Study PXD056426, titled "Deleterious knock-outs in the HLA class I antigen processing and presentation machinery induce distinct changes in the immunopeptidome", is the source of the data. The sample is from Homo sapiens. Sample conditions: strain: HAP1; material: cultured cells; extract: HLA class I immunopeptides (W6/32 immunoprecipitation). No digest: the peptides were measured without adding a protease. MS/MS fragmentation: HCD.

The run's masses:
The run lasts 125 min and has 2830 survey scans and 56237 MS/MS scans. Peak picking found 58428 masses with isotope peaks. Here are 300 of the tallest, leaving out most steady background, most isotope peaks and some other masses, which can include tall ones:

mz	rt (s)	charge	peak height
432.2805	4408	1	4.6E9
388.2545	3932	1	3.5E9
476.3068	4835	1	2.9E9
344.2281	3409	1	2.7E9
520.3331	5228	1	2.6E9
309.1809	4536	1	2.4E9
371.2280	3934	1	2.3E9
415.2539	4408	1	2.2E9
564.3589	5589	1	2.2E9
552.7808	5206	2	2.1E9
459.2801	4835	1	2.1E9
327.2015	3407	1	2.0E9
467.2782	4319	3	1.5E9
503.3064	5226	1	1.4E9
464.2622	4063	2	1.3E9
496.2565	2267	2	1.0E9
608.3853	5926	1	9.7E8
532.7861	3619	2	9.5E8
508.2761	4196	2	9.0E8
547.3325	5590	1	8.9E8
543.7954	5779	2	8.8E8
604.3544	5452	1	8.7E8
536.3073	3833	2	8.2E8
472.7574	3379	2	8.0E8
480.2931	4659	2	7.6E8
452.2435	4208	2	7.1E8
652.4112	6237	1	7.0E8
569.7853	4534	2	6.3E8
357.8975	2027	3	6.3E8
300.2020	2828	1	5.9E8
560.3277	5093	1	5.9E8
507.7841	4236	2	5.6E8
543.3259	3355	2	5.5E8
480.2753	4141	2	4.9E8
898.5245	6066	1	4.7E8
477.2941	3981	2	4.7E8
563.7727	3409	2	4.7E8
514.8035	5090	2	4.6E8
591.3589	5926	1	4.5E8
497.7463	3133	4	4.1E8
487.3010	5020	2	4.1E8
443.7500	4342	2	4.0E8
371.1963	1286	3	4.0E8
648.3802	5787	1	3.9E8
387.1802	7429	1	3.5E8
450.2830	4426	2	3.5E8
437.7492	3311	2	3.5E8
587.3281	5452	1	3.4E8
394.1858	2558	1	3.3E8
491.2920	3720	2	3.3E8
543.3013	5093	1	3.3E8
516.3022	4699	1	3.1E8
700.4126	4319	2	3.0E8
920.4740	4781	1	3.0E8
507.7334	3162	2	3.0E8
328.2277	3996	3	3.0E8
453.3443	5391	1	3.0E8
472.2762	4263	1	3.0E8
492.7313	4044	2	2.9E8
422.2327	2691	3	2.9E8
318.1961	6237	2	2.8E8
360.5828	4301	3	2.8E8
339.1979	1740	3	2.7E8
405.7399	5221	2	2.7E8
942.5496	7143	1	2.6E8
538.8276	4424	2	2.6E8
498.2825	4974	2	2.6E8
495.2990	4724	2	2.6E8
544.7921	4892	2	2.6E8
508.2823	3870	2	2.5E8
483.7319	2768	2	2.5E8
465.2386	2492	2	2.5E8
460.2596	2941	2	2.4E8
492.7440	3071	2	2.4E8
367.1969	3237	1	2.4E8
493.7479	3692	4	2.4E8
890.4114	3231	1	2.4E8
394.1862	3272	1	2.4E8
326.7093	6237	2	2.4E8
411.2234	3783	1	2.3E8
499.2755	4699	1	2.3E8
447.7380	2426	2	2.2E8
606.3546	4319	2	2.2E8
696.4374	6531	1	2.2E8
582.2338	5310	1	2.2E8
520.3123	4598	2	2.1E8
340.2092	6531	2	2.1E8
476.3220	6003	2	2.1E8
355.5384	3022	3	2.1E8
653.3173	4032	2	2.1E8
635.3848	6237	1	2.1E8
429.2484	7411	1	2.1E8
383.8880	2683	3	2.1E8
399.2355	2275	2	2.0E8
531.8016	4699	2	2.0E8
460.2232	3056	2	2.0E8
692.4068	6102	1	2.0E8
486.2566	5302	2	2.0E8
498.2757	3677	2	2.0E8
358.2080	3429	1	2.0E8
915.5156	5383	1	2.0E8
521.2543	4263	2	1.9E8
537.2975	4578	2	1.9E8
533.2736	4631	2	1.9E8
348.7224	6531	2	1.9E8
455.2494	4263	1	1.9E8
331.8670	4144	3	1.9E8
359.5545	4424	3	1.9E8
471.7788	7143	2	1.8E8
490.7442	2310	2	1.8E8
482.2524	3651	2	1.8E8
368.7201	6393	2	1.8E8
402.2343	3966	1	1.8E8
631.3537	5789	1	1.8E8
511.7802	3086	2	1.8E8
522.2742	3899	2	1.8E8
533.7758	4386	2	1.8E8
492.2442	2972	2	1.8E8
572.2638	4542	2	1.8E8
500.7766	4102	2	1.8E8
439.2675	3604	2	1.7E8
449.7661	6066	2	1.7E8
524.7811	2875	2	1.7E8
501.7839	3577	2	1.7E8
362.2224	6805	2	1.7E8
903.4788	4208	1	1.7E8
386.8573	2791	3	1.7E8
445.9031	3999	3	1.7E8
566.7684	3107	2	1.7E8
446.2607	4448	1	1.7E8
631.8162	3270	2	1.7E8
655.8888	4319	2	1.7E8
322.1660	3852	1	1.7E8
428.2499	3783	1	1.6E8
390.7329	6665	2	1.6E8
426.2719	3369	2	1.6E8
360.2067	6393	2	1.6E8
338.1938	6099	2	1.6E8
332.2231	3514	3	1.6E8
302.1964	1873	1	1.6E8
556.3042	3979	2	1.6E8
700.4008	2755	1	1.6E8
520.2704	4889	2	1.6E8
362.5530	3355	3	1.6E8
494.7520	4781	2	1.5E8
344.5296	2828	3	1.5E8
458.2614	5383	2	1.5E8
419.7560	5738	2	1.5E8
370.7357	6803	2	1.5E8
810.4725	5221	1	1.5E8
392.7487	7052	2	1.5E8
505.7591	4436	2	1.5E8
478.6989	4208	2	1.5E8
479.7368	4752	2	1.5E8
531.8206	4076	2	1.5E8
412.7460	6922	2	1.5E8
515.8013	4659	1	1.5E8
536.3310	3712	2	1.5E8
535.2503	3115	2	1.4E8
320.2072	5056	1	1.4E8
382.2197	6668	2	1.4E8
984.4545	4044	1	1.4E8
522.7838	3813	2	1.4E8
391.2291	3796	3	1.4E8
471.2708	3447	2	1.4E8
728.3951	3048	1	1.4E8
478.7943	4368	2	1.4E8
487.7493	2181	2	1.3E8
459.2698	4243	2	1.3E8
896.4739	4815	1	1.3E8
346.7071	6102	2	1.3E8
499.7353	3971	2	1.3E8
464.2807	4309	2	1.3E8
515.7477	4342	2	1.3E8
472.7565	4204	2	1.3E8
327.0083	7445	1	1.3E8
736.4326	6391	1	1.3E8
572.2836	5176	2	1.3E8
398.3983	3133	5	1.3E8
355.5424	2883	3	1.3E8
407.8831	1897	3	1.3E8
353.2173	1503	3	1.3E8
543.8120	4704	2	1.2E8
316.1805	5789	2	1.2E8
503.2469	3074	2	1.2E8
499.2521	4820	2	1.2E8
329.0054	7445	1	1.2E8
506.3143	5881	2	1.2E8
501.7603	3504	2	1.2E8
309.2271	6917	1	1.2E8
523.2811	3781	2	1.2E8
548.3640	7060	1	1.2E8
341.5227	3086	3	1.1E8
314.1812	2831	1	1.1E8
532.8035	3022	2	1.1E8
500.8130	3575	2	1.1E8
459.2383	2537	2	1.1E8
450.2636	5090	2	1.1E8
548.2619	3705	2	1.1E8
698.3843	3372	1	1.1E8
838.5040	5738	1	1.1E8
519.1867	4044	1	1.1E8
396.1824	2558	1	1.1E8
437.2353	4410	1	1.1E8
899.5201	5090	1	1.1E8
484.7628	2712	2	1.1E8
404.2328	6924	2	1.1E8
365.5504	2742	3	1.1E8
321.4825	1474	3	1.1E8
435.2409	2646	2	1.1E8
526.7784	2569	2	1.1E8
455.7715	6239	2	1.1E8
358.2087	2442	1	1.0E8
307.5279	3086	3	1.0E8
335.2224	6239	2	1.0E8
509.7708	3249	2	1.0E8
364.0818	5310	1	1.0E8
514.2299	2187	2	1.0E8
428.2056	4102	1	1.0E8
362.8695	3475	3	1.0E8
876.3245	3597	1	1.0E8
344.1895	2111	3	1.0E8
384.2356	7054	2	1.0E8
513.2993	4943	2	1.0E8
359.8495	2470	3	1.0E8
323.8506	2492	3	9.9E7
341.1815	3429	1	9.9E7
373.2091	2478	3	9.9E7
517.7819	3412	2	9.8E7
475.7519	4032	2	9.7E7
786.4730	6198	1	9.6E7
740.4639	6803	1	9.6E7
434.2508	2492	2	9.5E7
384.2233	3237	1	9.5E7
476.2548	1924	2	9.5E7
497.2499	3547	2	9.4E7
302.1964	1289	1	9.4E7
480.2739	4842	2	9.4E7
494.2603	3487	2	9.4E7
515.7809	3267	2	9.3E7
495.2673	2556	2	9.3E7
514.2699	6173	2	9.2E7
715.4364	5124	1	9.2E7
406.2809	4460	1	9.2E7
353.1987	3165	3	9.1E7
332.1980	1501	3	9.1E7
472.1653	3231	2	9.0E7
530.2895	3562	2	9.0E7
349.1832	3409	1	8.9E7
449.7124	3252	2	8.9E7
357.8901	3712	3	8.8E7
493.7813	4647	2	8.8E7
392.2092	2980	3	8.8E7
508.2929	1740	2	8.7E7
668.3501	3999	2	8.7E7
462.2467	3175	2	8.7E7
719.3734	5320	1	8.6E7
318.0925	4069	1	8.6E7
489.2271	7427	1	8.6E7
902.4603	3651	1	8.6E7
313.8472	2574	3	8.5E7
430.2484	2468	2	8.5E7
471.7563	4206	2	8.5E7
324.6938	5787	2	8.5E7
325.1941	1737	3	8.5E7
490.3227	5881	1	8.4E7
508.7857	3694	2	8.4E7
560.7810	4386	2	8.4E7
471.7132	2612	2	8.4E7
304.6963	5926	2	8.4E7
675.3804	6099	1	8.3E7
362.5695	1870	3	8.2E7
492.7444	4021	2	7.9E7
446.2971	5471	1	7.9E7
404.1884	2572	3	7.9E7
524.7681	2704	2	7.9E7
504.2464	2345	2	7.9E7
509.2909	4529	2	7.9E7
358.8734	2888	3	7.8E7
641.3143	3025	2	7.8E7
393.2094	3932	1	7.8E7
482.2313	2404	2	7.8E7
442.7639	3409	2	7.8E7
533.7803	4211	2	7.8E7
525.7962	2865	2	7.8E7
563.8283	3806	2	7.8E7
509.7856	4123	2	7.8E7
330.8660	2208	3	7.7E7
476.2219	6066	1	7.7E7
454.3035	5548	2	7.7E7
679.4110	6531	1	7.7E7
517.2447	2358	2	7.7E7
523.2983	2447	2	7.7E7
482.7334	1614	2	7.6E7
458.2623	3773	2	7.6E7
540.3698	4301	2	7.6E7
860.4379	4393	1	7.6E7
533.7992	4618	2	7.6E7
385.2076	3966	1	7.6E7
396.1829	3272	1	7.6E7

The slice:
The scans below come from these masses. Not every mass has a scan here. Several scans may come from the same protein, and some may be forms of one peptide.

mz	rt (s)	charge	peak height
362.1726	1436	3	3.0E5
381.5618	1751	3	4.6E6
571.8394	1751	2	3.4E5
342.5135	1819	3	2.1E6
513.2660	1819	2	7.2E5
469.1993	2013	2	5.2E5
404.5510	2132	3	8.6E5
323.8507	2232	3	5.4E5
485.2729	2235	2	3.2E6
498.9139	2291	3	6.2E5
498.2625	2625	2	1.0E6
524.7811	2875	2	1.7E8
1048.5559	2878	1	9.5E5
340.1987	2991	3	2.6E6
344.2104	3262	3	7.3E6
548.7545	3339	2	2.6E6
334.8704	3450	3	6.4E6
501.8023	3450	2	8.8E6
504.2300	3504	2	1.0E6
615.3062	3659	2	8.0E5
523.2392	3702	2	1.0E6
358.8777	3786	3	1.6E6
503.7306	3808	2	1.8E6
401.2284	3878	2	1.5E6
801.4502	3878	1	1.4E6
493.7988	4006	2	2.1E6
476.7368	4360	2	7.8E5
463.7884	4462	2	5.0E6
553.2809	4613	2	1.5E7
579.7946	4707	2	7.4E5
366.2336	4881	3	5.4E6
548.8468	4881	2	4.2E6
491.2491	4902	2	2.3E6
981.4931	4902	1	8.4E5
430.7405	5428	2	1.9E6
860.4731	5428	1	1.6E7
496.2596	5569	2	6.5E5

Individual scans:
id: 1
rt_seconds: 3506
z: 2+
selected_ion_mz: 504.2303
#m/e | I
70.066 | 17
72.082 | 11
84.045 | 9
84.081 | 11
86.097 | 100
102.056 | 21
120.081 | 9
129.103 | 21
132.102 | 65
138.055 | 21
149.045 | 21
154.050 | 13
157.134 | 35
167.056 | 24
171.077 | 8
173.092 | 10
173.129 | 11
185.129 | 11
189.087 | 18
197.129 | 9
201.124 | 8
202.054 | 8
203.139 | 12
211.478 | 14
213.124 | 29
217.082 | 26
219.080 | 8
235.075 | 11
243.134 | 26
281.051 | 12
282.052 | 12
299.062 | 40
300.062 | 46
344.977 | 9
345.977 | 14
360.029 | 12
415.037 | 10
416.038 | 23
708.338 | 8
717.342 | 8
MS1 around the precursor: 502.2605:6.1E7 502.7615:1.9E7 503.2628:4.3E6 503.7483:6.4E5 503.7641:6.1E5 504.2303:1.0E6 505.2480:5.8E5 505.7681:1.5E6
Shortlist: no reliable match

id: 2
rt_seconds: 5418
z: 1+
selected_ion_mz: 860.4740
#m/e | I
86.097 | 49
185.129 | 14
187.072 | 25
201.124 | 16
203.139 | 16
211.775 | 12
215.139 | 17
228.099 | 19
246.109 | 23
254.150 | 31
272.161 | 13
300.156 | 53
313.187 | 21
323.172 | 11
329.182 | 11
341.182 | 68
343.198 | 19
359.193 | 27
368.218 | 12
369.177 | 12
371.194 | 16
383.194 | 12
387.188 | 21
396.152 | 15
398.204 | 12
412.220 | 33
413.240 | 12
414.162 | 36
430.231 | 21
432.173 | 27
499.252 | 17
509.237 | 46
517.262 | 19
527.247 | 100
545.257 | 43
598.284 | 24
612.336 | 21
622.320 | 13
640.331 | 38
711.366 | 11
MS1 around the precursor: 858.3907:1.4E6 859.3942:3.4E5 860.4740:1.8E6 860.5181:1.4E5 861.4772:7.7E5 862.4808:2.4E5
Shortlist:
1. GEISGTIAI, 0.95
Protein: Protein FRG1 (FRG1, Q14331)
What each peak is: 86.097: L/I immonium; 185.129: y2-H2O; 187.072: b2; 203.139: y2; 228.099: internal-SGT-H2O; 246.109: internal-SGT; 272.161: a3; 300.156: b3; 343.198: internal-GTIA; 359.193: a4; 369.177: b4-H2O; 387.188: b4; 517.262: a6; 527.247: b6-H2O; 545.257: b6; 640.331: b7-H2O; 711.366: b8-H2O

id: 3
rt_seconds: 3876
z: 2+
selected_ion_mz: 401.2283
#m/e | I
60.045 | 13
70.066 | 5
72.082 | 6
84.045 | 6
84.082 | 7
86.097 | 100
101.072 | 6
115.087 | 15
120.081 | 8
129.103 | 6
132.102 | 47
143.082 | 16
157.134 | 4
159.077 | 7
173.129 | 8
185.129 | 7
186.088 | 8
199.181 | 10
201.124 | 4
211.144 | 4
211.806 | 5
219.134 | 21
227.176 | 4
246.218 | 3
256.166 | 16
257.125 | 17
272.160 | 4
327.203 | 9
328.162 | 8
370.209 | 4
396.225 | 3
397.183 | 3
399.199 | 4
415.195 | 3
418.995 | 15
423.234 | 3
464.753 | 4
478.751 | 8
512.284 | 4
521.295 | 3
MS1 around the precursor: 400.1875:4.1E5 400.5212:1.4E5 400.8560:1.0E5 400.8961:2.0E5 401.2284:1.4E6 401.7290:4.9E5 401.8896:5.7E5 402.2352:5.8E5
Shortlist:
1. AAIAGQASL, 0.99
Protein: POZ-, AT hook-, and zinc finger-containing protein 1 (PATZ1, Q9HBE1)
What each peak is: 60.045: S immonium; 84.045: Q-NH3 immonium; 86.097: L/I immonium; 101.072: Q immonium; 115.087: a2; 132.102: y1; 143.082: b2; 157.134: internal-AI-CO; 159.077: internal-AS; 185.129: internal-AI; 186.088: internal-GQ; 201.124: y2-H2O; 219.134: y2; 256.166: b3; 257.125: internal-AGQ; 272.160: y3-H2O; 327.203: b4; 328.162: internal-AGQA; 370.209: internal-IAGQ; 512.284: b6

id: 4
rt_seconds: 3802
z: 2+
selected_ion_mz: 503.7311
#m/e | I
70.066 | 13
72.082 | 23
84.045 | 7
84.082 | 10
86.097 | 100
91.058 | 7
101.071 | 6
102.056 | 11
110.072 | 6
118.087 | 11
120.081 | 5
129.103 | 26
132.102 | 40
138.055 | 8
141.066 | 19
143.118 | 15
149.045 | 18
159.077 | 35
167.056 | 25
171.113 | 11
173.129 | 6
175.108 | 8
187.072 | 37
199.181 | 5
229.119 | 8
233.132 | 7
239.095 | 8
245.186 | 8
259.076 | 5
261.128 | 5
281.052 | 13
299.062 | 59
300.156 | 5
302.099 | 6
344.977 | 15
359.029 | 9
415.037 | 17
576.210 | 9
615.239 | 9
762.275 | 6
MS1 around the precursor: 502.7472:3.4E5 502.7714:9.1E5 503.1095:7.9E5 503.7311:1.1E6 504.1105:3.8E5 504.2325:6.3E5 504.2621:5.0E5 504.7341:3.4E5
Shortlist:
1. GEDGQQM[Oxidation]IL, 0.99
Protein: Rotatin (RTTN, Q86VV8)
What each peak is: 84.045: E-H2O immonium; 86.097: L/I immonium; 101.071: Q immonium; 102.056: E immonium; 132.102: y1; 159.077: a2; 187.072: b2; 245.186: y2; 302.099: b3; 615.239: b6; 762.275: b7

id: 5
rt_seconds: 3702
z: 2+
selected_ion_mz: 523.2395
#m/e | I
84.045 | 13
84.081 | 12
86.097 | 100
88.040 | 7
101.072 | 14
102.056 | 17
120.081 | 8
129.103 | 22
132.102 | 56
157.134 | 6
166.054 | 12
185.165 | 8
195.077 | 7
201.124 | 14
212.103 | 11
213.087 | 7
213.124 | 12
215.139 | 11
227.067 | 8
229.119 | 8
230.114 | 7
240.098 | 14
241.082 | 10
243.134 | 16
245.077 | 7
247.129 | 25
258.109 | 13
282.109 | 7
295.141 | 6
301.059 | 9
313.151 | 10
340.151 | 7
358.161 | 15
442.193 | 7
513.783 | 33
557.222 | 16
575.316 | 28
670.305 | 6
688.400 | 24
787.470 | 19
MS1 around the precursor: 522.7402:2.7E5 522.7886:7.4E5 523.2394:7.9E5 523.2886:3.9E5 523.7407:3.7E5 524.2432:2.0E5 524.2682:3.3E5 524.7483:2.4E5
Shortlist:
1. EDLTNPEDI, 0.55
2. IEDPSQEDL, 0.30
Another sequence also explains some of the peaks.
What each peak is for the leading candidate: 84.045: E-H2O immonium; 86.097: L/I immonium; 88.040: D immonium; 102.056: a1; 132.102: y1; 227.067: b2-H2O; 229.119: y2-H2O; 245.077: b2; 247.129: y2; 295.141: internal-TNP-H2O; 313.151: internal-TNP; 340.151: b3-H2O; 358.161: b3; 442.193: internal-TNPE; 670.305: b6

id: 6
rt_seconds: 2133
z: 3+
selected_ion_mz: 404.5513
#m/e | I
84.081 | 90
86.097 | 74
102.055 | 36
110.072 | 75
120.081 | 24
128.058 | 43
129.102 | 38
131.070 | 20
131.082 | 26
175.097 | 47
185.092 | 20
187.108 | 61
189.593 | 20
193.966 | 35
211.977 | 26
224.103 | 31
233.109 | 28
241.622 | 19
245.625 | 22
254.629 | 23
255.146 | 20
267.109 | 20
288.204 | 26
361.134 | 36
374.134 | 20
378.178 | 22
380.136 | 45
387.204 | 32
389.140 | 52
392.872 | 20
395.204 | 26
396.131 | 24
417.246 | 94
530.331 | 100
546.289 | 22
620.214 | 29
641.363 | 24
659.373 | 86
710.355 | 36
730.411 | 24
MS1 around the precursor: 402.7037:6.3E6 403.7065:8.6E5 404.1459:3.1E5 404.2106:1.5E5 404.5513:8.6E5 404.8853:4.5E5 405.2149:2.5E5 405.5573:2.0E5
Shortlist:
1. KEHSAELERL, 0.99
Protein: Centrosomal protein of 164 kDa (CEP164, Q9UPV0)
What each peak is: 84.081: K-NH3 immonium; 86.097: L/I immonium; 102.055: E immonium; 110.072: H immonium; 189.593: b3-NH3++; 233.109: b4-NH3++; 241.622: b4++; 267.109: internal-EH; 288.204: y2; 378.178: b3-NH3; 395.204: b3; 417.246: y3; 530.331: y4; 641.363: y5-H2O; 659.373: y5; 730.411: y6

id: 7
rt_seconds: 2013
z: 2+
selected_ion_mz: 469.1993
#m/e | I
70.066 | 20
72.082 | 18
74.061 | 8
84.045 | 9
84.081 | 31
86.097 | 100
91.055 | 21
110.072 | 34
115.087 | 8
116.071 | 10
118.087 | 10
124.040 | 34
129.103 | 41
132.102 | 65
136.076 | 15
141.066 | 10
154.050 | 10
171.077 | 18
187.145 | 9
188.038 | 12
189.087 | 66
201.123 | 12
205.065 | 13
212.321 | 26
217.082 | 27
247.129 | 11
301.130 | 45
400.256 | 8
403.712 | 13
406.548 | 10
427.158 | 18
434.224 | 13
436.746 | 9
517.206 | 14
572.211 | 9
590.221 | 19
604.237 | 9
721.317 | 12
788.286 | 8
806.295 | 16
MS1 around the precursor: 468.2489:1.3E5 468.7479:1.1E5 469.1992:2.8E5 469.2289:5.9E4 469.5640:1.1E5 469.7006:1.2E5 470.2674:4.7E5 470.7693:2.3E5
Shortlist:
1. SEYHSSDL, 0.99
Protein: Centrosome-associated protein ALMS1 (ALMS1, Q8TCU4)
What each peak is: 84.045: E-H2O immonium; 86.097: L/I immonium; 110.072: H immonium; 132.102: y1; 136.076: Y immonium; 189.087: a2; 217.082: b2; 247.129: y2; 301.130: internal-YH; 427.158: internal-HSSD; 517.206: b4; 604.237: b5; 721.317: y6; 788.286: b7-H2O; 806.295: b7

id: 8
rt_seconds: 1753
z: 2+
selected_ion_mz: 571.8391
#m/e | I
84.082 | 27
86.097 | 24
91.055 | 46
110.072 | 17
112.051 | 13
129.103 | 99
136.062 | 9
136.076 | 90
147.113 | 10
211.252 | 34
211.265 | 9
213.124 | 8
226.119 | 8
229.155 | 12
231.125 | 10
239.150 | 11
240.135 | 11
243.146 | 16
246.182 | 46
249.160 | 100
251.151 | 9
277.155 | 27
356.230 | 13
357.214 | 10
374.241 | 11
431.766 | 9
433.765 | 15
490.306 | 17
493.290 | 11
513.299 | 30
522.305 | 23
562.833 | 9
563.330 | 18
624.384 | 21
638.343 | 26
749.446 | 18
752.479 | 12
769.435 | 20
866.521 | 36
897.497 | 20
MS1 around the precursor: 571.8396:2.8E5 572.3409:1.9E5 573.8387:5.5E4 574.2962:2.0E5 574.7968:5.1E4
Shortlist:
1. YLNKHIQKV, 0.99
Protein: POZ-, AT hook-, and zinc finger-containing protein 1 (PATZ1, Q9HBE1)
What each peak is: 84.082: K-NH3 immonium; 86.097: L/I immonium; 110.072: H immonium; 136.076: Y immonium; 229.155: y2-NH3; 243.146: internal-NK; 246.182: y2; 249.160: a2; 251.151: internal-HI; 277.155: b2; 356.230: y3-H2O; 357.214: y3-NH3; 374.241: y3; 433.765: y7++; 490.306: y8++; 493.290: internal-LNKH; 513.299: b8++; 562.833: prec-H2O++; 563.330: prec-NH3++; 624.384: y5; 638.343: b5-H2O; 752.479: y6; 769.435: b6; 866.521: y7; 897.497: b7

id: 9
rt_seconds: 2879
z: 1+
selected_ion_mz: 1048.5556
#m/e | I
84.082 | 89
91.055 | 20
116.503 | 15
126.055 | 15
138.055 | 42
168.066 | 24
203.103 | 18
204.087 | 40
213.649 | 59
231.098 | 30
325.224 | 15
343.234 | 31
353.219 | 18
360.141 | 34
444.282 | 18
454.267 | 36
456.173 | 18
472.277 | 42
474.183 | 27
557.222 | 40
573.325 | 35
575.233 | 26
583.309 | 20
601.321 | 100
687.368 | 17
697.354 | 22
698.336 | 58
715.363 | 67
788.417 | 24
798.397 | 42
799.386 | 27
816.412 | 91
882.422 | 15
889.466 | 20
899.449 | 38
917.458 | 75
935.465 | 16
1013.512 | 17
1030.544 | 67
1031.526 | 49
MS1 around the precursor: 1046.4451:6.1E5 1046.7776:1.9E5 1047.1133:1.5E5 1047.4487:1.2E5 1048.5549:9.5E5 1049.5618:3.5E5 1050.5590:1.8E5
Shortlist:
1. KLTEENTTL, 0.99
Protein: Retrotransposon-derived protein PEG10 (PEG10, Q86TG7)
What each peak is: 84.082: K-NH3 immonium; 203.103: internal-TT; 231.098: internal-TE; 343.234: b3; 360.141: internal-TEE; 444.282: a4; 454.267: b4-H2O; 472.277: b4; 474.183: internal-TEEN; 573.325: a5; 583.309: b5-H2O; 601.321: b5; 687.368: a6; 697.354: b6-H2O; 698.336: b6-NH3; 715.363: b6; 788.417: a7; 798.397: b7-H2O; 799.386: b7-NH3; 816.412: b7; 889.466: a8; 899.449: b8-H2O; 917.458: b8; 1030.544: prec-H2O; 1031.526: prec-NH3

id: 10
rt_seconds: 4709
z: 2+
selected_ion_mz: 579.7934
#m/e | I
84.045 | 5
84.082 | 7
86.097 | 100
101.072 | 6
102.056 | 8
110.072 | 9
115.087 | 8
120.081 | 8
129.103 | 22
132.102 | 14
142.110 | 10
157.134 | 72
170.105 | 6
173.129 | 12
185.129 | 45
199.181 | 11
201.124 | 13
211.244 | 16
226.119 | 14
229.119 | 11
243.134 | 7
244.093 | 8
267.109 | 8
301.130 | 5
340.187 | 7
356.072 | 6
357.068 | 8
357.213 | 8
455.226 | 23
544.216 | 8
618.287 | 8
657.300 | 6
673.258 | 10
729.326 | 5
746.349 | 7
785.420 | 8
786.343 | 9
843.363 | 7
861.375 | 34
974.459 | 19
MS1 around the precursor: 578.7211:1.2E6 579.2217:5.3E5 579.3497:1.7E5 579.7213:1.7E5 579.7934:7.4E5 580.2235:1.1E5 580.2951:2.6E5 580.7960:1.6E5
Shortlist:
1. ALIDQYHEGL, 0.99
Protein: Retrotransposon-derived protein PEG10 (PEG10, Q86TG7)
What each peak is: 84.045: E-H2O immonium; 86.097: L/I immonium; 101.072: Q immonium; 102.056: E immonium; 110.072: H immonium; 132.102: y1; 157.134: a2; 185.129: b2; 201.124: internal-ID-CO; 229.119: internal-ID; 244.093: internal-DQ; 267.109: internal-HE; 301.130: internal-YH; 455.226: y4; 544.216: internal-DQYH; 618.287: y5; 729.326: y6-NH3; 746.349: y6; 843.363: y7-H2O; 861.375: y7; 974.459: y8

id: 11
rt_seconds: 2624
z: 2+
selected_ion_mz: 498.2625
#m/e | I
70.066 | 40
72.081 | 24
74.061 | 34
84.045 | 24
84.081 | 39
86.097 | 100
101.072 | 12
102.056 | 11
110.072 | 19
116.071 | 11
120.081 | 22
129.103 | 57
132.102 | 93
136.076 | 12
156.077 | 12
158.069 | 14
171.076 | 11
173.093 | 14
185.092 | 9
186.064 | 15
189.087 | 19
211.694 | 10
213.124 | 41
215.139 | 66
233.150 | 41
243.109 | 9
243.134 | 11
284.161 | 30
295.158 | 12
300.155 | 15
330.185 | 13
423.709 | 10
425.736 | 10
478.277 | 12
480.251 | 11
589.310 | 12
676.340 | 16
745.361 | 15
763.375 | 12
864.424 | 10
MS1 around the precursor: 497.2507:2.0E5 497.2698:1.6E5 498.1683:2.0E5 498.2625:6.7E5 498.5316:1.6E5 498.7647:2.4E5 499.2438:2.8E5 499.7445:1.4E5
Shortlist:
1. KAFNQSSTL, 0.95
Protein: Zinc finger protein 117 (ZNF117, Q03924) (or a close relative)
What each peak is: 74.061: T immonium; 84.045: Q-NH3 immonium; 84.081: K-NH3 immonium; 86.097: L/I immonium; 101.072: Q immonium; 120.081: F immonium; 132.102: y1; 171.076: internal-ST-H2O; 189.087: internal-ST; 215.139: y2-H2O; 233.150: y2; 243.109: internal-NQ; 295.158: b5++; 330.185: b3-NH3; 423.709: b8-H2O++; 589.310: b5; 676.340: b6; 745.361: b7-H2O; 763.375: b7; 864.424: b8

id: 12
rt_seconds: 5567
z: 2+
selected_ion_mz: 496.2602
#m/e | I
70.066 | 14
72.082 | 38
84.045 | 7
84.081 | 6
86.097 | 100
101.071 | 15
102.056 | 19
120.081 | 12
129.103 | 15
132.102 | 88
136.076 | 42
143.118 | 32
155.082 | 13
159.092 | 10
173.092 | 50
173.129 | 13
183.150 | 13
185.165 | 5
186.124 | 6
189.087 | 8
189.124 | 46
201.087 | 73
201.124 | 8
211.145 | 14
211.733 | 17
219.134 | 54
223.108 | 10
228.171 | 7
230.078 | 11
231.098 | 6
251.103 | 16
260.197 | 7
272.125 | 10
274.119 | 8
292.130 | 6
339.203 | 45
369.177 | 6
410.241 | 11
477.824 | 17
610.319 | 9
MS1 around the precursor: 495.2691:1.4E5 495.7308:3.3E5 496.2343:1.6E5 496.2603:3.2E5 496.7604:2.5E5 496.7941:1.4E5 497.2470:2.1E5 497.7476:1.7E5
Shortlist:
1. AEAPLQYSL, 0.99
Protein: Mitochondrial import inner membrane translocase subunit Tim22 (TIMM22, Q9Y584)
What each peak is: 70.066: P immonium; 84.045: E-H2O immonium; 86.097: L/I immonium; 101.071: Q immonium; 102.056: E immonium; 132.102: y1; 136.076: Y immonium; 173.092: a2; 183.150: internal-PL-CO; 201.087: b2; 201.124: y2-H2O; 211.145: internal-PL; 219.134: y2; 223.108: internal-YS-CO; 251.103: internal-YS; 272.125: b3; 292.130: internal-QY; 339.203: internal-PLQ; 369.177: b4; 410.241: internal-APLQ; 610.319: b6

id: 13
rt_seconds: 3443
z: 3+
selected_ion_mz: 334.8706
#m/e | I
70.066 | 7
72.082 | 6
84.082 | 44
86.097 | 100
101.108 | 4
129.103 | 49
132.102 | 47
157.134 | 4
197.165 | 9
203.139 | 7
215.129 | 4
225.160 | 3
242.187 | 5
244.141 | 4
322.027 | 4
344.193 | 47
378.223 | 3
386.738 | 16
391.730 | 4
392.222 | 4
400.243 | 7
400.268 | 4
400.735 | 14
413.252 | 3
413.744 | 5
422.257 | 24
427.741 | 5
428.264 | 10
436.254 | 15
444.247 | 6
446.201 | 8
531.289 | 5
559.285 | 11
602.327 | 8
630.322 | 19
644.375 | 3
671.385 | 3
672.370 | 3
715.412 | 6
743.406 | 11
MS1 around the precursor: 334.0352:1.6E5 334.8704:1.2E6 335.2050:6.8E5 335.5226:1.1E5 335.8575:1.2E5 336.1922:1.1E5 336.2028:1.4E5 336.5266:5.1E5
Shortlist:
1. KLSDSRIAL, 0.99
Protein: Protein FRG1 (FRG1, Q14331)
What each peak is: 84.082: K-NH3 immonium; 86.097: L/I immonium; 101.108: a1; 132.102: y1; 203.139: y2; 225.160: b2-NH3; 242.187: b2; 244.141: internal-SR; 344.193: b6++; 391.730: b7-H2O++; 392.222: b7-NH3++; 400.735: b7++; 427.741: b8-NH3++; 428.264: internal-SRIA; 436.254: b8++; 444.247: b4; 446.201: internal-SDSR; 743.406: y7-H2O

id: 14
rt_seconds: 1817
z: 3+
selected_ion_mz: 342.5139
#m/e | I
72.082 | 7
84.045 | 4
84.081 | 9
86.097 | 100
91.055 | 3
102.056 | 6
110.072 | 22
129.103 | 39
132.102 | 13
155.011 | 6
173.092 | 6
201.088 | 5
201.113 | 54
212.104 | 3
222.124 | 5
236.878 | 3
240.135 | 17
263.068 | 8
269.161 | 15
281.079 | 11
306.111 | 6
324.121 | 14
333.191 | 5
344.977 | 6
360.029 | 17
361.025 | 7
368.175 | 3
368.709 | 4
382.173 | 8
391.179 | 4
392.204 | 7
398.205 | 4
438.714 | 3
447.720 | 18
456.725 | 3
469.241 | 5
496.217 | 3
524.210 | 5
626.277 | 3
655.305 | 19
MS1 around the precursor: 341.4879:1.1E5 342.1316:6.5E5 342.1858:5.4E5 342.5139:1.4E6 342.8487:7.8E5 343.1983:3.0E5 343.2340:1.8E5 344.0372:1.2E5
Shortlist:
1. IEKGEAEHL, 0.99
Protein: Testis-expressed protein 10 (TEX10, Q9NXF1)
What each peak is: 84.045: E-H2O immonium; 84.081: K-NH3 immonium; 86.097: L/I immonium; 102.056: E immonium; 110.072: H immonium; 132.102: y1; 173.092: internal-EA-CO; 201.088: internal-EA; 269.161: y2; 392.204: y7++; 398.205: y3; 438.714: b8-H2O++; 447.720: b8++; 456.725: y8++; 469.241: y4; 655.305: y6

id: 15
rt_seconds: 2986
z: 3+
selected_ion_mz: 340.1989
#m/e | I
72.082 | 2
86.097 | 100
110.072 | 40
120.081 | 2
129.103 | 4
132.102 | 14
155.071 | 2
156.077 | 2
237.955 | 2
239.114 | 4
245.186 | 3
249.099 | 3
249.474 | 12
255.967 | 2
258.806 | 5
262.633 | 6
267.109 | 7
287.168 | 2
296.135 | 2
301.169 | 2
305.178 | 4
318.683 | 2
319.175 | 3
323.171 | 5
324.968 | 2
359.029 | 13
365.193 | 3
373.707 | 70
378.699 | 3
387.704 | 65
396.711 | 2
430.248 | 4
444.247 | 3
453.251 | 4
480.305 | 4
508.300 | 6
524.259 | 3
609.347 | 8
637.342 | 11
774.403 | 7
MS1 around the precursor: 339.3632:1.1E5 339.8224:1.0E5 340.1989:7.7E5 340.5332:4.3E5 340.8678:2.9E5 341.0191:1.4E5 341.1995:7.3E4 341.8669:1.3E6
Shortlist:
1. HETRIHIL, 0.99
Protein: Nuclear pore complex protein Nup205 (NUP205, Q92621)
What each peak is: 86.097: L/I immonium; 110.072: H immonium; 132.102: y1; 239.114: a2; 245.186: y2; 249.099: b2-H2O; 262.633: b4++; 267.109: b2; 319.175: b5++; 378.699: b6-H2O++; 387.704: b6++; 444.247: b7++; 508.300: internal-TRIH; 524.259: b4; 609.347: a5; 637.342: b5; 774.403: b6

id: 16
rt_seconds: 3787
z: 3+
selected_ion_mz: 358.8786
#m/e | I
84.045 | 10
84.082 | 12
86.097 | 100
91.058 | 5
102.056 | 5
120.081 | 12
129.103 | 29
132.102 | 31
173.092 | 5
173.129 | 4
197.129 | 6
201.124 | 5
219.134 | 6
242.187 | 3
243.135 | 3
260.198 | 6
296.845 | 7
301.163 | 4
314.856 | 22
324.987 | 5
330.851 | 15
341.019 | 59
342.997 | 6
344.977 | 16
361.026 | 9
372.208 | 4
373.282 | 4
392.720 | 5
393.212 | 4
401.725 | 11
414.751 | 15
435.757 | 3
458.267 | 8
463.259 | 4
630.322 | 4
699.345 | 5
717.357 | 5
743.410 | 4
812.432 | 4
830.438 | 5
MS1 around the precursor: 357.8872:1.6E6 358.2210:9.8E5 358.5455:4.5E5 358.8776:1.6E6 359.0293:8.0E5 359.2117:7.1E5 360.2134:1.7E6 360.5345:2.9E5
Shortlist:
1. SERKEILSL, 0.99
Protein: Cyclin-G2 (CCNG2, Q16589)
What each peak is: 84.045: E-H2O immonium; 84.082: K-NH3 immonium; 86.097: L/I immonium; 102.056: E immonium; 132.102: y1; 201.124: y2-H2O; 219.134: y2; 372.208: b6++; 463.259: b8-H2O++; 630.322: b5; 743.410: b6

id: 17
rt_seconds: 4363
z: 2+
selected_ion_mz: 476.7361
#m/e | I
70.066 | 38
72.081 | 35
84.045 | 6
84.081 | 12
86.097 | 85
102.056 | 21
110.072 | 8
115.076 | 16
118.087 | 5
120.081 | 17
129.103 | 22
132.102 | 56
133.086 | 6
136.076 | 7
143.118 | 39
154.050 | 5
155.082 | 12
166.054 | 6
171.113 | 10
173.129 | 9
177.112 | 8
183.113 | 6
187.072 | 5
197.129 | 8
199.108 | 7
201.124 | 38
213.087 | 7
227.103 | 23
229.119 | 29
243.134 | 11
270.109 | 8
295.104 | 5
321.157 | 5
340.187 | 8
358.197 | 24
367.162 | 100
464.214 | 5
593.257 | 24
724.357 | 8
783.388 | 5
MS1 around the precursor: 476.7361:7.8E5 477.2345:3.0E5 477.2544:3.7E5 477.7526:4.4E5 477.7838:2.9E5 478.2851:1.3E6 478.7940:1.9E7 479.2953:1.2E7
Shortlist:
1. VEPGPDPEL, 0.90
Protein: Reduced folate transporter (SLC19A1, P41440)
What each peak is: 70.066: P immonium; 72.081: V immonium; 84.045: E-H2O immonium; 86.097: L/I immonium; 102.056: E immonium; 132.102: y1; 155.082: internal-PG; 199.108: internal-EP-CO; 201.124: a2; 213.087: internal-PD; 227.103: internal-EP; 229.119: b2; 243.134: y2-H2O; 270.109: internal-GPD; 340.187: y3-H2O; 358.197: y3; 367.162: internal-PGPD; 464.214: internal-PGPDP; 593.257: internal-PGPDPE; 724.357: y7

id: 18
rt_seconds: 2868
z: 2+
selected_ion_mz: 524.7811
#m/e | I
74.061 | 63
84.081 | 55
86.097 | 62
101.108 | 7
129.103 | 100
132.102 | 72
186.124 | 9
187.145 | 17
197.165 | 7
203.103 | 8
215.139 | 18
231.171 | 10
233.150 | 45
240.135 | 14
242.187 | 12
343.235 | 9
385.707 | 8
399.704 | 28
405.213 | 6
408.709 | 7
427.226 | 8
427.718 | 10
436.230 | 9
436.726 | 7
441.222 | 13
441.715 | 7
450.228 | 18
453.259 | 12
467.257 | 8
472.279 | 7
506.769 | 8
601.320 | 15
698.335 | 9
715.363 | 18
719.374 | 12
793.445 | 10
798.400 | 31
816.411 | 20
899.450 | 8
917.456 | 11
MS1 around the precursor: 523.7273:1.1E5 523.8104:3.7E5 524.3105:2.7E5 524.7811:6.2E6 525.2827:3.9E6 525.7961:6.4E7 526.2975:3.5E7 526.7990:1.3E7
Same neutral mass as scan 9, at another charge and at about the same time. Shared peaks include that scan's b3, b4, b5, b6, b7 and b8.
Shortlist:
1. KLTEENTTL, 0.99
Protein: Retrotransposon-derived protein PEG10 (PEG10, Q86TG7)
What each peak is: 74.061: T immonium; 84.081: K-NH3 immonium; 86.097: L/I immonium; 101.108: a1; 132.102: y1; 203.103: internal-TT; 215.139: y2-H2O; 233.150: y2; 242.187: b2; 343.235: b3; 399.704: b7-H2O++; 408.709: b7++; 450.228: b8-H2O++; 472.279: b4; 601.320: b5; 698.335: b6-NH3; 715.363: b6; 798.400: b7-H2O; 816.411: b7; 899.450: b8-H2O; 917.456: b8

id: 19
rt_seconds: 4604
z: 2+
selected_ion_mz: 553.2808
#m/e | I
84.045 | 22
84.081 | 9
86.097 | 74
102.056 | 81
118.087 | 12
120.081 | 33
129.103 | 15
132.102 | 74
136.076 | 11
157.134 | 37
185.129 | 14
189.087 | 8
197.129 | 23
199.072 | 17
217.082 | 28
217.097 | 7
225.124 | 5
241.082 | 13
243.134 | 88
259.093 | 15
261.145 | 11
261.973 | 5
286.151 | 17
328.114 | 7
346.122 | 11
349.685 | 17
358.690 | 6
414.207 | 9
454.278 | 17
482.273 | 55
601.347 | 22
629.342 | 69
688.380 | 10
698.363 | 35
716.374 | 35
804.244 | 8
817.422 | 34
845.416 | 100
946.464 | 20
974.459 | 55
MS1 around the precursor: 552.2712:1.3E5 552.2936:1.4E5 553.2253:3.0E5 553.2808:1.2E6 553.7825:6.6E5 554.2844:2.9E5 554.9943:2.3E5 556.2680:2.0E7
Shortlist:
1. REPVFSEEL, 0.99
Protein: BBSome complex member BBS5 (BBS5, Q8N3I7)
What each peak is: 84.045: E-H2O immonium; 86.097: L/I immonium; 102.056: E immonium; 120.081: F immonium; 132.102: y1; 189.087: internal-SE-CO; 197.129: internal-PV; 199.072: internal-SE-H2O; 217.082: internal-SE; 241.082: internal-EE-H2O; 243.134: y2-H2O; 259.093: internal-EE; 261.145: y2; 286.151: b2; 328.114: internal-SEE-H2O; 346.122: internal-SEE; 349.685: b6-H2O++; 358.690: b6++; 414.207: b7-H2O++; 454.278: a4; 482.273: b4; 601.347: a5; 629.342: b5; 688.380: a6; 698.363: b6-H2O; 716.374: b6; 817.422: a7; 845.416: b7; 946.464: a8; 974.459: b8

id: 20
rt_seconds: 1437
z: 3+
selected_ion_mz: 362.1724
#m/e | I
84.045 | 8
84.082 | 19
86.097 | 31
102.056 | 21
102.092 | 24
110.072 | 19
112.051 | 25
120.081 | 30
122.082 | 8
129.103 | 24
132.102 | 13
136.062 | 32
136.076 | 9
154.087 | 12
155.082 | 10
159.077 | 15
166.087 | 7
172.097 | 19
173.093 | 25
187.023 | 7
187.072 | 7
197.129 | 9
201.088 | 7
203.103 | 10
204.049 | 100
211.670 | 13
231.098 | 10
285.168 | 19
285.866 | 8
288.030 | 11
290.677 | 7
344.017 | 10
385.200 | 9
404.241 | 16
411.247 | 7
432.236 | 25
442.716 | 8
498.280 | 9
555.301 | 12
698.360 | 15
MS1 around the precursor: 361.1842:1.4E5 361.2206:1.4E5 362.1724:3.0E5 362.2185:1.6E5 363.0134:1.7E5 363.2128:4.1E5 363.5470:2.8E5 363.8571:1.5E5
Shortlist:
1. AEDASGREHL, 0.90
Protein: E3 ubiquitin-protein ligase FANCL (FANCL, Q9NW38)
What each peak is: 84.045: E-H2O immonium; 86.097: L/I immonium; 102.056: E immonium; 110.072: H immonium; 132.102: y1; 173.093: a2; 201.088: b2; 385.200: y7++; 442.716: y8++; 698.360: y6
Looks chimeric with: RQFPGSHRV, charge 3, m/z 361.87; its peaks: 285.168: b2; 411.247: y3; 432.236: b3; 498.280: y4; 555.301: y5

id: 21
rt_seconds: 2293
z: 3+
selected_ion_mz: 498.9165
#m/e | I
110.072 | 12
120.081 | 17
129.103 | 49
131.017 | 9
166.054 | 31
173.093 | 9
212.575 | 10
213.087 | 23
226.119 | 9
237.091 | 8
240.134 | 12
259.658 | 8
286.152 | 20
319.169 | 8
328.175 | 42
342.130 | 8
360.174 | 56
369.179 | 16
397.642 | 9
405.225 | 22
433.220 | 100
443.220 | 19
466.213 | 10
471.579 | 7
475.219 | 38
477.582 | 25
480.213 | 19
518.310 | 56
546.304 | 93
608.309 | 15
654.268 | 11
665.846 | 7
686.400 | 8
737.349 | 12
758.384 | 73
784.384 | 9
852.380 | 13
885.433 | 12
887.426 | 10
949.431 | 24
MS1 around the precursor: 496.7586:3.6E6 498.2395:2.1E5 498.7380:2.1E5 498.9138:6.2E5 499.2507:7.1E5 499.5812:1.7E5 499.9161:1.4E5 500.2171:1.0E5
Shortlist:
1. REFIPDEKKDAM[Oxidation], 0.99
Protein: Nuclear factor interleukin-3-regulated protein (NFIL3, Q16649)
What each peak is: 120.081: F immonium; 166.054: y1; 173.093: y2-CH4SO; 213.087: internal-PD; 237.091: y2; 286.152: b2; 342.130: internal-PDE; 360.174: y6-H2O++; 369.179: y6++; 405.225: a3; 433.220: b3; 443.220: y8-CH4SO++; 466.213: y8-H2O++; 475.219: y8++; 477.582: prec-CH4SO+++; 480.213: y4; 518.310: a4; 546.304: b4; 608.309: y5; 737.349: y6; 758.384: b6; 852.380: y7; 885.433: y8-CH4SO; 887.426: b7; 949.431: y8

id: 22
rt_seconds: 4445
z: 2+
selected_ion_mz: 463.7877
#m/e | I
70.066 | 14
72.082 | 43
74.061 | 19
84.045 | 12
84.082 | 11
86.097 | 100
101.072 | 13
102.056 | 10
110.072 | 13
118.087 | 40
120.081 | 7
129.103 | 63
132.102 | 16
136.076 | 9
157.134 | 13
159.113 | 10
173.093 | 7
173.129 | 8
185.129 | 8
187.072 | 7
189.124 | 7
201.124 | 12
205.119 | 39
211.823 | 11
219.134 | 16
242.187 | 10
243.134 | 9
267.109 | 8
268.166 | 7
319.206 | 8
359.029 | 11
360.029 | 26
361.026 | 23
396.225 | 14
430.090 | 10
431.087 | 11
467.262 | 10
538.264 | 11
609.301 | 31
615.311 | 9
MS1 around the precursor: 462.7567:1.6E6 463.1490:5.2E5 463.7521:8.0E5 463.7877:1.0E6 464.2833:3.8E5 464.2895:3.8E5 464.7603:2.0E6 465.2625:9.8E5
Shortlist:
1. KLPGLQATV, 0.98
Protein: Nuclear pore complex protein Nup205 (NUP205, Q92621)
What each peak is: 70.066: P immonium; 72.082: V immonium; 74.061: T immonium; 84.045: Q-NH3 immonium; 84.082: K-NH3 immonium; 86.097: L/I immonium; 101.072: Q immonium; 118.087: y1; 201.124: y2-H2O; 219.134: y2; 242.187: b2; 268.166: internal-LPG; 319.206: b6++; 396.225: internal-PGLQ; 467.262: internal-PGLQA

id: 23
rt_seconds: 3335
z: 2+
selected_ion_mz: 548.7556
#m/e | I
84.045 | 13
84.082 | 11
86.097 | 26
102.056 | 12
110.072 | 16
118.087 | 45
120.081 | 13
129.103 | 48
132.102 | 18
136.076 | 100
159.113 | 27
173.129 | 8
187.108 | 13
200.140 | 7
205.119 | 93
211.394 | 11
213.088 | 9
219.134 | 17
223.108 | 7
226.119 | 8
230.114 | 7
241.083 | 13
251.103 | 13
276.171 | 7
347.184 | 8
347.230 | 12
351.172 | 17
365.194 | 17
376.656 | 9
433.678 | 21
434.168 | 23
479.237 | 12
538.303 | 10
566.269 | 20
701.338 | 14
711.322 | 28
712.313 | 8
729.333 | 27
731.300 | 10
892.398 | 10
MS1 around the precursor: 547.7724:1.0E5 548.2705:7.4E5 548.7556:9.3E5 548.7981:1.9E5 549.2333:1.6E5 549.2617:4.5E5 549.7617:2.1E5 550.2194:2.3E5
Shortlist:
1. NLHNSYYSV, 0.99
Protein: Cyclin-G2 (CCNG2, Q16589)
What each peak is: 86.097: L/I immonium; 110.072: H immonium; 118.087: y1; 136.076: Y immonium; 187.108: y2-H2O; 200.140: a2; 205.119: y2; 223.108: internal-SY-CO; 251.103: internal-SY; 347.184: b3-H2O; 365.194: b3; 479.237: b4; 566.269: b5; 701.338: a6; 711.322: b6-H2O; 712.313: b6-NH3; 729.333: b6; 892.398: b7

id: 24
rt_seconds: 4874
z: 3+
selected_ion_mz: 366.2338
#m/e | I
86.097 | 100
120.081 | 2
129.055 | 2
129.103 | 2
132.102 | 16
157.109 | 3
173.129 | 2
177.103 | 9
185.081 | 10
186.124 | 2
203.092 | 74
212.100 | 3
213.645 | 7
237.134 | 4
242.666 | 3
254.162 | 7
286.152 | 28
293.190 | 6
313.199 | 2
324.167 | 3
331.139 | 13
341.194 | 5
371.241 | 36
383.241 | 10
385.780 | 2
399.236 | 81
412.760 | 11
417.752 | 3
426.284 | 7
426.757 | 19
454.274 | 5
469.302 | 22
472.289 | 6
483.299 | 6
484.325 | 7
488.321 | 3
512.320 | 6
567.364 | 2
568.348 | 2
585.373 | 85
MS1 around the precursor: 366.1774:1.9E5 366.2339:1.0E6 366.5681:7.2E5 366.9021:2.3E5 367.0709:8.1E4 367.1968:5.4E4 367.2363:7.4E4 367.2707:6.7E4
Shortlist:
1. RELIPRSIL, 0.99
Protein: LIM domain-binding protein 1 (LDB1, Q86U70)
What each peak is: 86.097: L/I immonium; 132.102: y1; 254.162: internal-PR; 286.152: b2; 293.190: y5++; 341.194: internal-PRS; 371.241: a3; 383.241: b6++; 399.236: b3; 417.752: b7-H2O++; 426.757: b7++; 483.299: b8++; 484.325: a4; 488.321: y4; 512.320: b4; 567.364: y5-H2O; 568.348: y5-NH3; 585.373: y5

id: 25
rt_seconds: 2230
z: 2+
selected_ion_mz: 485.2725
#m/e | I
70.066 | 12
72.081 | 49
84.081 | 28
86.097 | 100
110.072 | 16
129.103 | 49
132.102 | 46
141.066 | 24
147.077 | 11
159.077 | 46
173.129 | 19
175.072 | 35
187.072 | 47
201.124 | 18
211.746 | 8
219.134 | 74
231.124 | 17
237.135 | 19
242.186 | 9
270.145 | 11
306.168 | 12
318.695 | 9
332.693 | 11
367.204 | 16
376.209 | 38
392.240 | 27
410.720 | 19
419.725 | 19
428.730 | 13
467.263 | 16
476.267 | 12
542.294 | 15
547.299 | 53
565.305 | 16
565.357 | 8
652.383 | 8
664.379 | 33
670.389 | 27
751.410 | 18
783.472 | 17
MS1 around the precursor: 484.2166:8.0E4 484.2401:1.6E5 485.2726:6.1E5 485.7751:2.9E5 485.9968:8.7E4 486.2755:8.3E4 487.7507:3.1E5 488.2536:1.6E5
Shortlist:
1. GEIKHVSSL, 0.99
Protein: Cytospin-B (SPECC1, Q5M775)
What each peak is: 72.081: V immonium; 84.081: K-NH3 immonium; 86.097: L/I immonium; 110.072: H immonium; 132.102: y1; 147.077: internal-SS-CO; 159.077: a2; 175.072: internal-SS; 187.072: b2; 201.124: y2-H2O; 219.134: y2; 237.135: internal-HV; 242.186: internal-IK; 306.168: y3; 332.693: b6++; 367.204: b7-H2O++; 376.209: b7++; 392.240: y7++; 410.720: b8-H2O++; 419.725: b8++; 476.267: prec-H2O++; 542.294: y5; 547.299: b5-H2O; 565.305: b5; 652.383: y6-H2O; 664.379: b6; 670.389: y6; 751.410: b7; 783.472: y7

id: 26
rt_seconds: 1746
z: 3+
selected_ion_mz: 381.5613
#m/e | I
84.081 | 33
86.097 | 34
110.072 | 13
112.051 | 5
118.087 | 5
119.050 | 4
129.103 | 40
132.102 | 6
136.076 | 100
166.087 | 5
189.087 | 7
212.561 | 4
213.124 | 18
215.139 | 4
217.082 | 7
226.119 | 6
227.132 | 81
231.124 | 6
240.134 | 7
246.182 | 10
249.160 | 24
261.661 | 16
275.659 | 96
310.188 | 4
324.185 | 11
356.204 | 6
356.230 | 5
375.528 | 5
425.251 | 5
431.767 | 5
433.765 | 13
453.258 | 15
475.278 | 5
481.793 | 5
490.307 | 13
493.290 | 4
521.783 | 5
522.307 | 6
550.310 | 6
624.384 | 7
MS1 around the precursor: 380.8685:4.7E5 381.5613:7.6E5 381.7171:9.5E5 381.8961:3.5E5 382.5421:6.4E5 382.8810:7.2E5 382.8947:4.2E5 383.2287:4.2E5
Same neutral mass as scan 8, at another charge and at about the same time. Shared peaks include that scan's y2, y5, y7++ and y8++.
Shortlist:
1. YLNKHIQKV, 0.99
Protein: POZ-, AT hook-, and zinc finger-containing protein 1 (PATZ1, Q9HBE1)
What each peak is: 84.081: K-NH3 immonium; 86.097: L/I immonium; 110.072: H immonium; 118.087: y1; 136.076: Y immonium; 246.182: y2; 249.160: a2; 356.230: y3-H2O; 425.251: y7-NH3++; 433.765: y7++; 481.793: y8-NH3++; 490.307: y8++; 493.290: internal-LNKH; 624.384: y5

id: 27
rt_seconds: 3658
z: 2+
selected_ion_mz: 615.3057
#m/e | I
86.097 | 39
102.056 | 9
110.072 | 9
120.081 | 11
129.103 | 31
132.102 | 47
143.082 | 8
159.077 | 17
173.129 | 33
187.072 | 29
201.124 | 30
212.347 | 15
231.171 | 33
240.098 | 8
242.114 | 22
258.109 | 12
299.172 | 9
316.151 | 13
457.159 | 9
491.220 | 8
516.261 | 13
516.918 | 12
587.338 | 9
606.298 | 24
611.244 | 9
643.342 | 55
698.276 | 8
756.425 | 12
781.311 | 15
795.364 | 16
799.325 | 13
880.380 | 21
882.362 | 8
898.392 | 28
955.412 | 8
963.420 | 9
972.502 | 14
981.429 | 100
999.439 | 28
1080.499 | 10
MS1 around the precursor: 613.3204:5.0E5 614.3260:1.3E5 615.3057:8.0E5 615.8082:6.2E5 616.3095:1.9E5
Shortlist:
1. GEAESHSTVTVL, 0.99
Protein: Insulin-like growth factor-binding protein-like 1 (IGFBPL1, Q8WX77)
What each peak is: 86.097: L/I immonium; 102.056: E immonium; 110.072: H immonium; 132.102: y1; 159.077: a2; 173.129: internal-TV-CO; 187.072: b2; 201.124: internal-TV; 231.171: y2; 240.098: b3-H2O; 258.109: b3; 491.220: b10-H2O++; 606.298: prec-H2O++; 611.244: b6; 698.276: b7; 756.425: y7; 781.311: b8-H2O; 799.325: b8; 880.380: b9-H2O; 898.392: b9; 972.502: y9; 981.429: b10-H2O; 999.439: b10; 1080.499: b11-H2O

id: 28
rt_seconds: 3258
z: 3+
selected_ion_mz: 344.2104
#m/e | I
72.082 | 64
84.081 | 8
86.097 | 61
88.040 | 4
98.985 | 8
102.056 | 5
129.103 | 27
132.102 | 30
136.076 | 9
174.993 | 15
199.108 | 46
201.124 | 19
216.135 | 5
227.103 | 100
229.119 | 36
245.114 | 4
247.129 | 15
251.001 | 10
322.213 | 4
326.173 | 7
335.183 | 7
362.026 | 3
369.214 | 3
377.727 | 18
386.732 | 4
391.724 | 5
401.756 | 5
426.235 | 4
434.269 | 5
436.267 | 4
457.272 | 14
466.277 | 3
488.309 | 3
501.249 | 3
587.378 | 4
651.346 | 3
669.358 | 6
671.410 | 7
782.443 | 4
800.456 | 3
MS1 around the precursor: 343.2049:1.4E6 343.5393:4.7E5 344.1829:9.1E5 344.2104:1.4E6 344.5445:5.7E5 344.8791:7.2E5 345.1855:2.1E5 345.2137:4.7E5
Shortlist:
1. VESKVKDIL, 0.98
Protein: Protein FAM98B (FAM98B, Q52LJ0)
What each peak is: 72.082: V immonium; 84.081: K-NH3 immonium; 86.097: L/I immonium; 88.040: D immonium; 102.056: E immonium; 132.102: y1; 201.124: a2; 216.135: internal-SK; 229.119: b2; 401.756: y7++; 426.235: b4-H2O; 457.272: y8-H2O++; 466.277: y8++; 488.309: y4; 587.378: y5; 671.410: b6

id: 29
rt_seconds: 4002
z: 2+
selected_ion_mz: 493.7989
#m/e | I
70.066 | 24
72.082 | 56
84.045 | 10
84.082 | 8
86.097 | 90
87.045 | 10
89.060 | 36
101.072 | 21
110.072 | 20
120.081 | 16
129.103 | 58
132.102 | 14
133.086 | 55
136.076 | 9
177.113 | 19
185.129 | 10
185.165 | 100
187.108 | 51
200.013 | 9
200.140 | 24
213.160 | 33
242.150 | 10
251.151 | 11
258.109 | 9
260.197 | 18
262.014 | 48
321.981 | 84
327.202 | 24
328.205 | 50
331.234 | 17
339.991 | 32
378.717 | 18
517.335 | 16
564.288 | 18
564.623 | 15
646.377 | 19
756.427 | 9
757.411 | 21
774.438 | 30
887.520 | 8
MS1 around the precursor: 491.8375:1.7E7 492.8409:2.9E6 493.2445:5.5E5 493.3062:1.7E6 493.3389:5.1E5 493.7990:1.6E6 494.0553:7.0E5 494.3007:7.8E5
Shortlist:
1. VLQESVAKL, 0.99
Protein: Proline dehydrogenase 1, mitochondrial (PRODH, O43272)
What each peak is: 72.082: V immonium; 84.045: E-H2O immonium; 84.082: K-NH3 immonium; 86.097: L/I immonium; 101.072: Q immonium; 132.102: y1; 185.165: a2; 213.160: b2; 260.197: y2; 331.234: y3; 378.717: y7-H2O++; 517.335: y5; 646.377: y6; 756.427: y7-H2O; 757.411: y7-NH3; 774.438: y7; 887.520: y8

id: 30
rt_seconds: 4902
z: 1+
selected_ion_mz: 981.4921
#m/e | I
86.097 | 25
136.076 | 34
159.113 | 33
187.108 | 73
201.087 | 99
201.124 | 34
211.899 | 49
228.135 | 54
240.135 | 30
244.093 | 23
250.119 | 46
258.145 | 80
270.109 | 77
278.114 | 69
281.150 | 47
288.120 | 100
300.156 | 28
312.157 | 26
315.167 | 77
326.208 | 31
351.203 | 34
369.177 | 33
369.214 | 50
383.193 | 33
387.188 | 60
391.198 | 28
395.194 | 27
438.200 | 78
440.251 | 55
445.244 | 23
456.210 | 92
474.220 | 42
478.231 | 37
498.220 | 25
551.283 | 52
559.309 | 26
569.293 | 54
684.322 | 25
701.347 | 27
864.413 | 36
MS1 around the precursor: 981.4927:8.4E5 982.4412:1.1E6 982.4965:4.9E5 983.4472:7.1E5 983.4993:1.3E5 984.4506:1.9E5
Shortlist:
1. SVAESLNYV, 0.99
Protein: Delta(3,5)-Delta(2,4)-dienoyl-CoA isomerase, mitochondrial (ECH1, Q13011)
What each peak is: 86.097: L/I immonium; 136.076: Y immonium; 159.113: a2; 187.108: b2; 258.145: b3; 270.109: internal-AES-H2O; 281.150: y2; 288.120: internal-AES; 300.156: internal-VAE; 315.167: internal-SLN; 369.177: b4-H2O; 387.188: b4; 391.198: internal-LNY; 395.194: y3; 456.210: b5-H2O; 474.220: b5; 478.231: internal-SLNY; 569.293: b6-H2O; 684.322: b7-NH3; 701.347: b7; 864.413: b8

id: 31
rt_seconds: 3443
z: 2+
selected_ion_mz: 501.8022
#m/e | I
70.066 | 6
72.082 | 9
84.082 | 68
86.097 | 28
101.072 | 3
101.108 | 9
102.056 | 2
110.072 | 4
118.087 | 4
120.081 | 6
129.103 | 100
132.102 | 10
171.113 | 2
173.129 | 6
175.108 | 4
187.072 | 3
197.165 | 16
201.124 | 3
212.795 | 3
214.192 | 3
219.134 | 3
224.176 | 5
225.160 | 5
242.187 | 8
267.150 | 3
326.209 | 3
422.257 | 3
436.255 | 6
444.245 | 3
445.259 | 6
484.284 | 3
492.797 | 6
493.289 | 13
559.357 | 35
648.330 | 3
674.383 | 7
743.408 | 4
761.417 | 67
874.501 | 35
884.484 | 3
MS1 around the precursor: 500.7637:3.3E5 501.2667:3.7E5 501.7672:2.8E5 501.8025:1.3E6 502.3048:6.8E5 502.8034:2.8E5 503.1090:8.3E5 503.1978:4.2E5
Same neutral mass as scan 13, at another charge and at about the same time. Recurring here: scan 13's b2, b4, b8++ and y1.
Shortlist:
1. KLSDSRIAL, 0.99
Protein: Protein FRG1 (FRG1, Q14331)
What each peak is: 84.082: K-NH3 immonium; 86.097: L/I immonium; 101.108: a1; 132.102: y1; 173.129: internal-LS-CO; 201.124: internal-LS; 214.192: a2; 224.176: b2-H2O; 225.160: b2-NH3; 242.187: b2; 436.255: b8++; 444.245: b4; 492.797: prec-H2O++; 493.289: prec-NH3++; 559.357: y5; 674.383: y6; 743.408: y7-H2O; 761.417: y7; 874.501: y8

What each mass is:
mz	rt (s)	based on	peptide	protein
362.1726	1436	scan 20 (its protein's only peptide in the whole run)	AEDASGREHL	FANCL (rests on one peptide)
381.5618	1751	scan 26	YLNKHIQKV	PATZ1
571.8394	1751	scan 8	YLNKHIQKV	PATZ1
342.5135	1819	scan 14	IEKGEAEHL	TEX10
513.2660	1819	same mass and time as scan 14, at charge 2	IEKGEAEHL	TEX10
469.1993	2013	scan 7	SEYHSSDL	ALMS1
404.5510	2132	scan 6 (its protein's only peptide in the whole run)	KEHSAELERL	CEP164 (rests on one peptide)
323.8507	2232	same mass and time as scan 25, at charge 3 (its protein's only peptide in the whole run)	GEIKHVSSL	SPECC1 (rests on one peptide)
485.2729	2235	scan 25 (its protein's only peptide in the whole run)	GEIKHVSSL	SPECC1 (rests on one peptide)
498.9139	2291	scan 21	REFIPDEKKDAM[Oxidation]	NFIL3
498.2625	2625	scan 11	KAFNQSSTL	ZNF117 (or a close relative)
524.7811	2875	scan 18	KLTEENTTL	PEG10
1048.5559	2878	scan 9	KLTEENTTL	PEG10
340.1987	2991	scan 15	HETRIHIL	NUP205
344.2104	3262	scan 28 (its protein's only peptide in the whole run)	VESKVKDIL	FAM98B (rests on one peptide)
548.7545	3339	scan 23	NLHNSYYSV	CCNG2
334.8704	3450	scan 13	KLSDSRIAL	FRG1
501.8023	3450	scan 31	KLSDSRIAL	FRG1
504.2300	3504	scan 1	unassigned	-
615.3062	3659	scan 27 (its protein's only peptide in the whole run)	GEAESHSTVTVL	IGFBPL1 (rests on one peptide)
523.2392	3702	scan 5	EDLTNPEDI (uncertain)	-
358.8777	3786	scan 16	SERKEILSL	CCNG2
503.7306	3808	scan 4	GEDGQQM[Oxidation]IL	RTTN
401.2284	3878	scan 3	AAIAGQASL	PATZ1
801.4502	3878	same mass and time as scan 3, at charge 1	AAIAGQASL	PATZ1
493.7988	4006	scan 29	VLQESVAKL	PRODH
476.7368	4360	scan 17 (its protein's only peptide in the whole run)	VEPGPDPEL	SLC19A1 (rests on one peptide)
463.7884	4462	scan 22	KLPGLQATV	NUP205
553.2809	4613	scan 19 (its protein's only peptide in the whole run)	REPVFSEEL	BBS5 (rests on one peptide)
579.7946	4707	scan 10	ALIDQYHEGL	PEG10
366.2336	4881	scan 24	RELIPRSIL	LDB1
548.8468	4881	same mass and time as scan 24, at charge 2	RELIPRSIL	LDB1
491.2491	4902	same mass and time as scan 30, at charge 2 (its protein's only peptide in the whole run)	SVAESLNYV	ECH1 (rests on one peptide)
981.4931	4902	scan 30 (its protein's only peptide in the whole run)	SVAESLNYV	ECH1 (rests on one peptide)
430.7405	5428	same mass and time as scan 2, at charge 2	GEISGTIAI	FRG1
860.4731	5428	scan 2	GEISGTIAI	FRG1
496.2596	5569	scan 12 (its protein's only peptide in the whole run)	AEAPLQYSL	TIMM22 (rests on one peptide)

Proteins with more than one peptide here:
- Scans 2, 13 and 31: 2 peptides of Protein FRG1 (FRG1, Q14331). These scans cover residues 54-62 and 101-109 of its 258 residues.
- Scans 3, 8 and 26: 2 peptides of POZ-, AT hook-, and zinc finger-containing protein 1 (PATZ1, Q9HBE1). These scans cover residues 218-226 and 619-627 of its 687 residues.
- Scans 9, 10 and 18: 2 peptides of Retrotransposon-derived protein PEG10 (PEG10, Q86TG7). These scans cover residues 36-44 and 201-210 of its 708 residues.
- Scans 15 and 22: 2 peptides of Nuclear pore complex protein Nup205 (NUP205, Q92621). These scans cover residues 321-329 and 981-988 of its 2012 residues.
- Scans 16 and 23: 2 peptides of Cyclin-G2 (CCNG2, Q16589). These scans cover residues 174-182 and 279-287 of its 344 residues.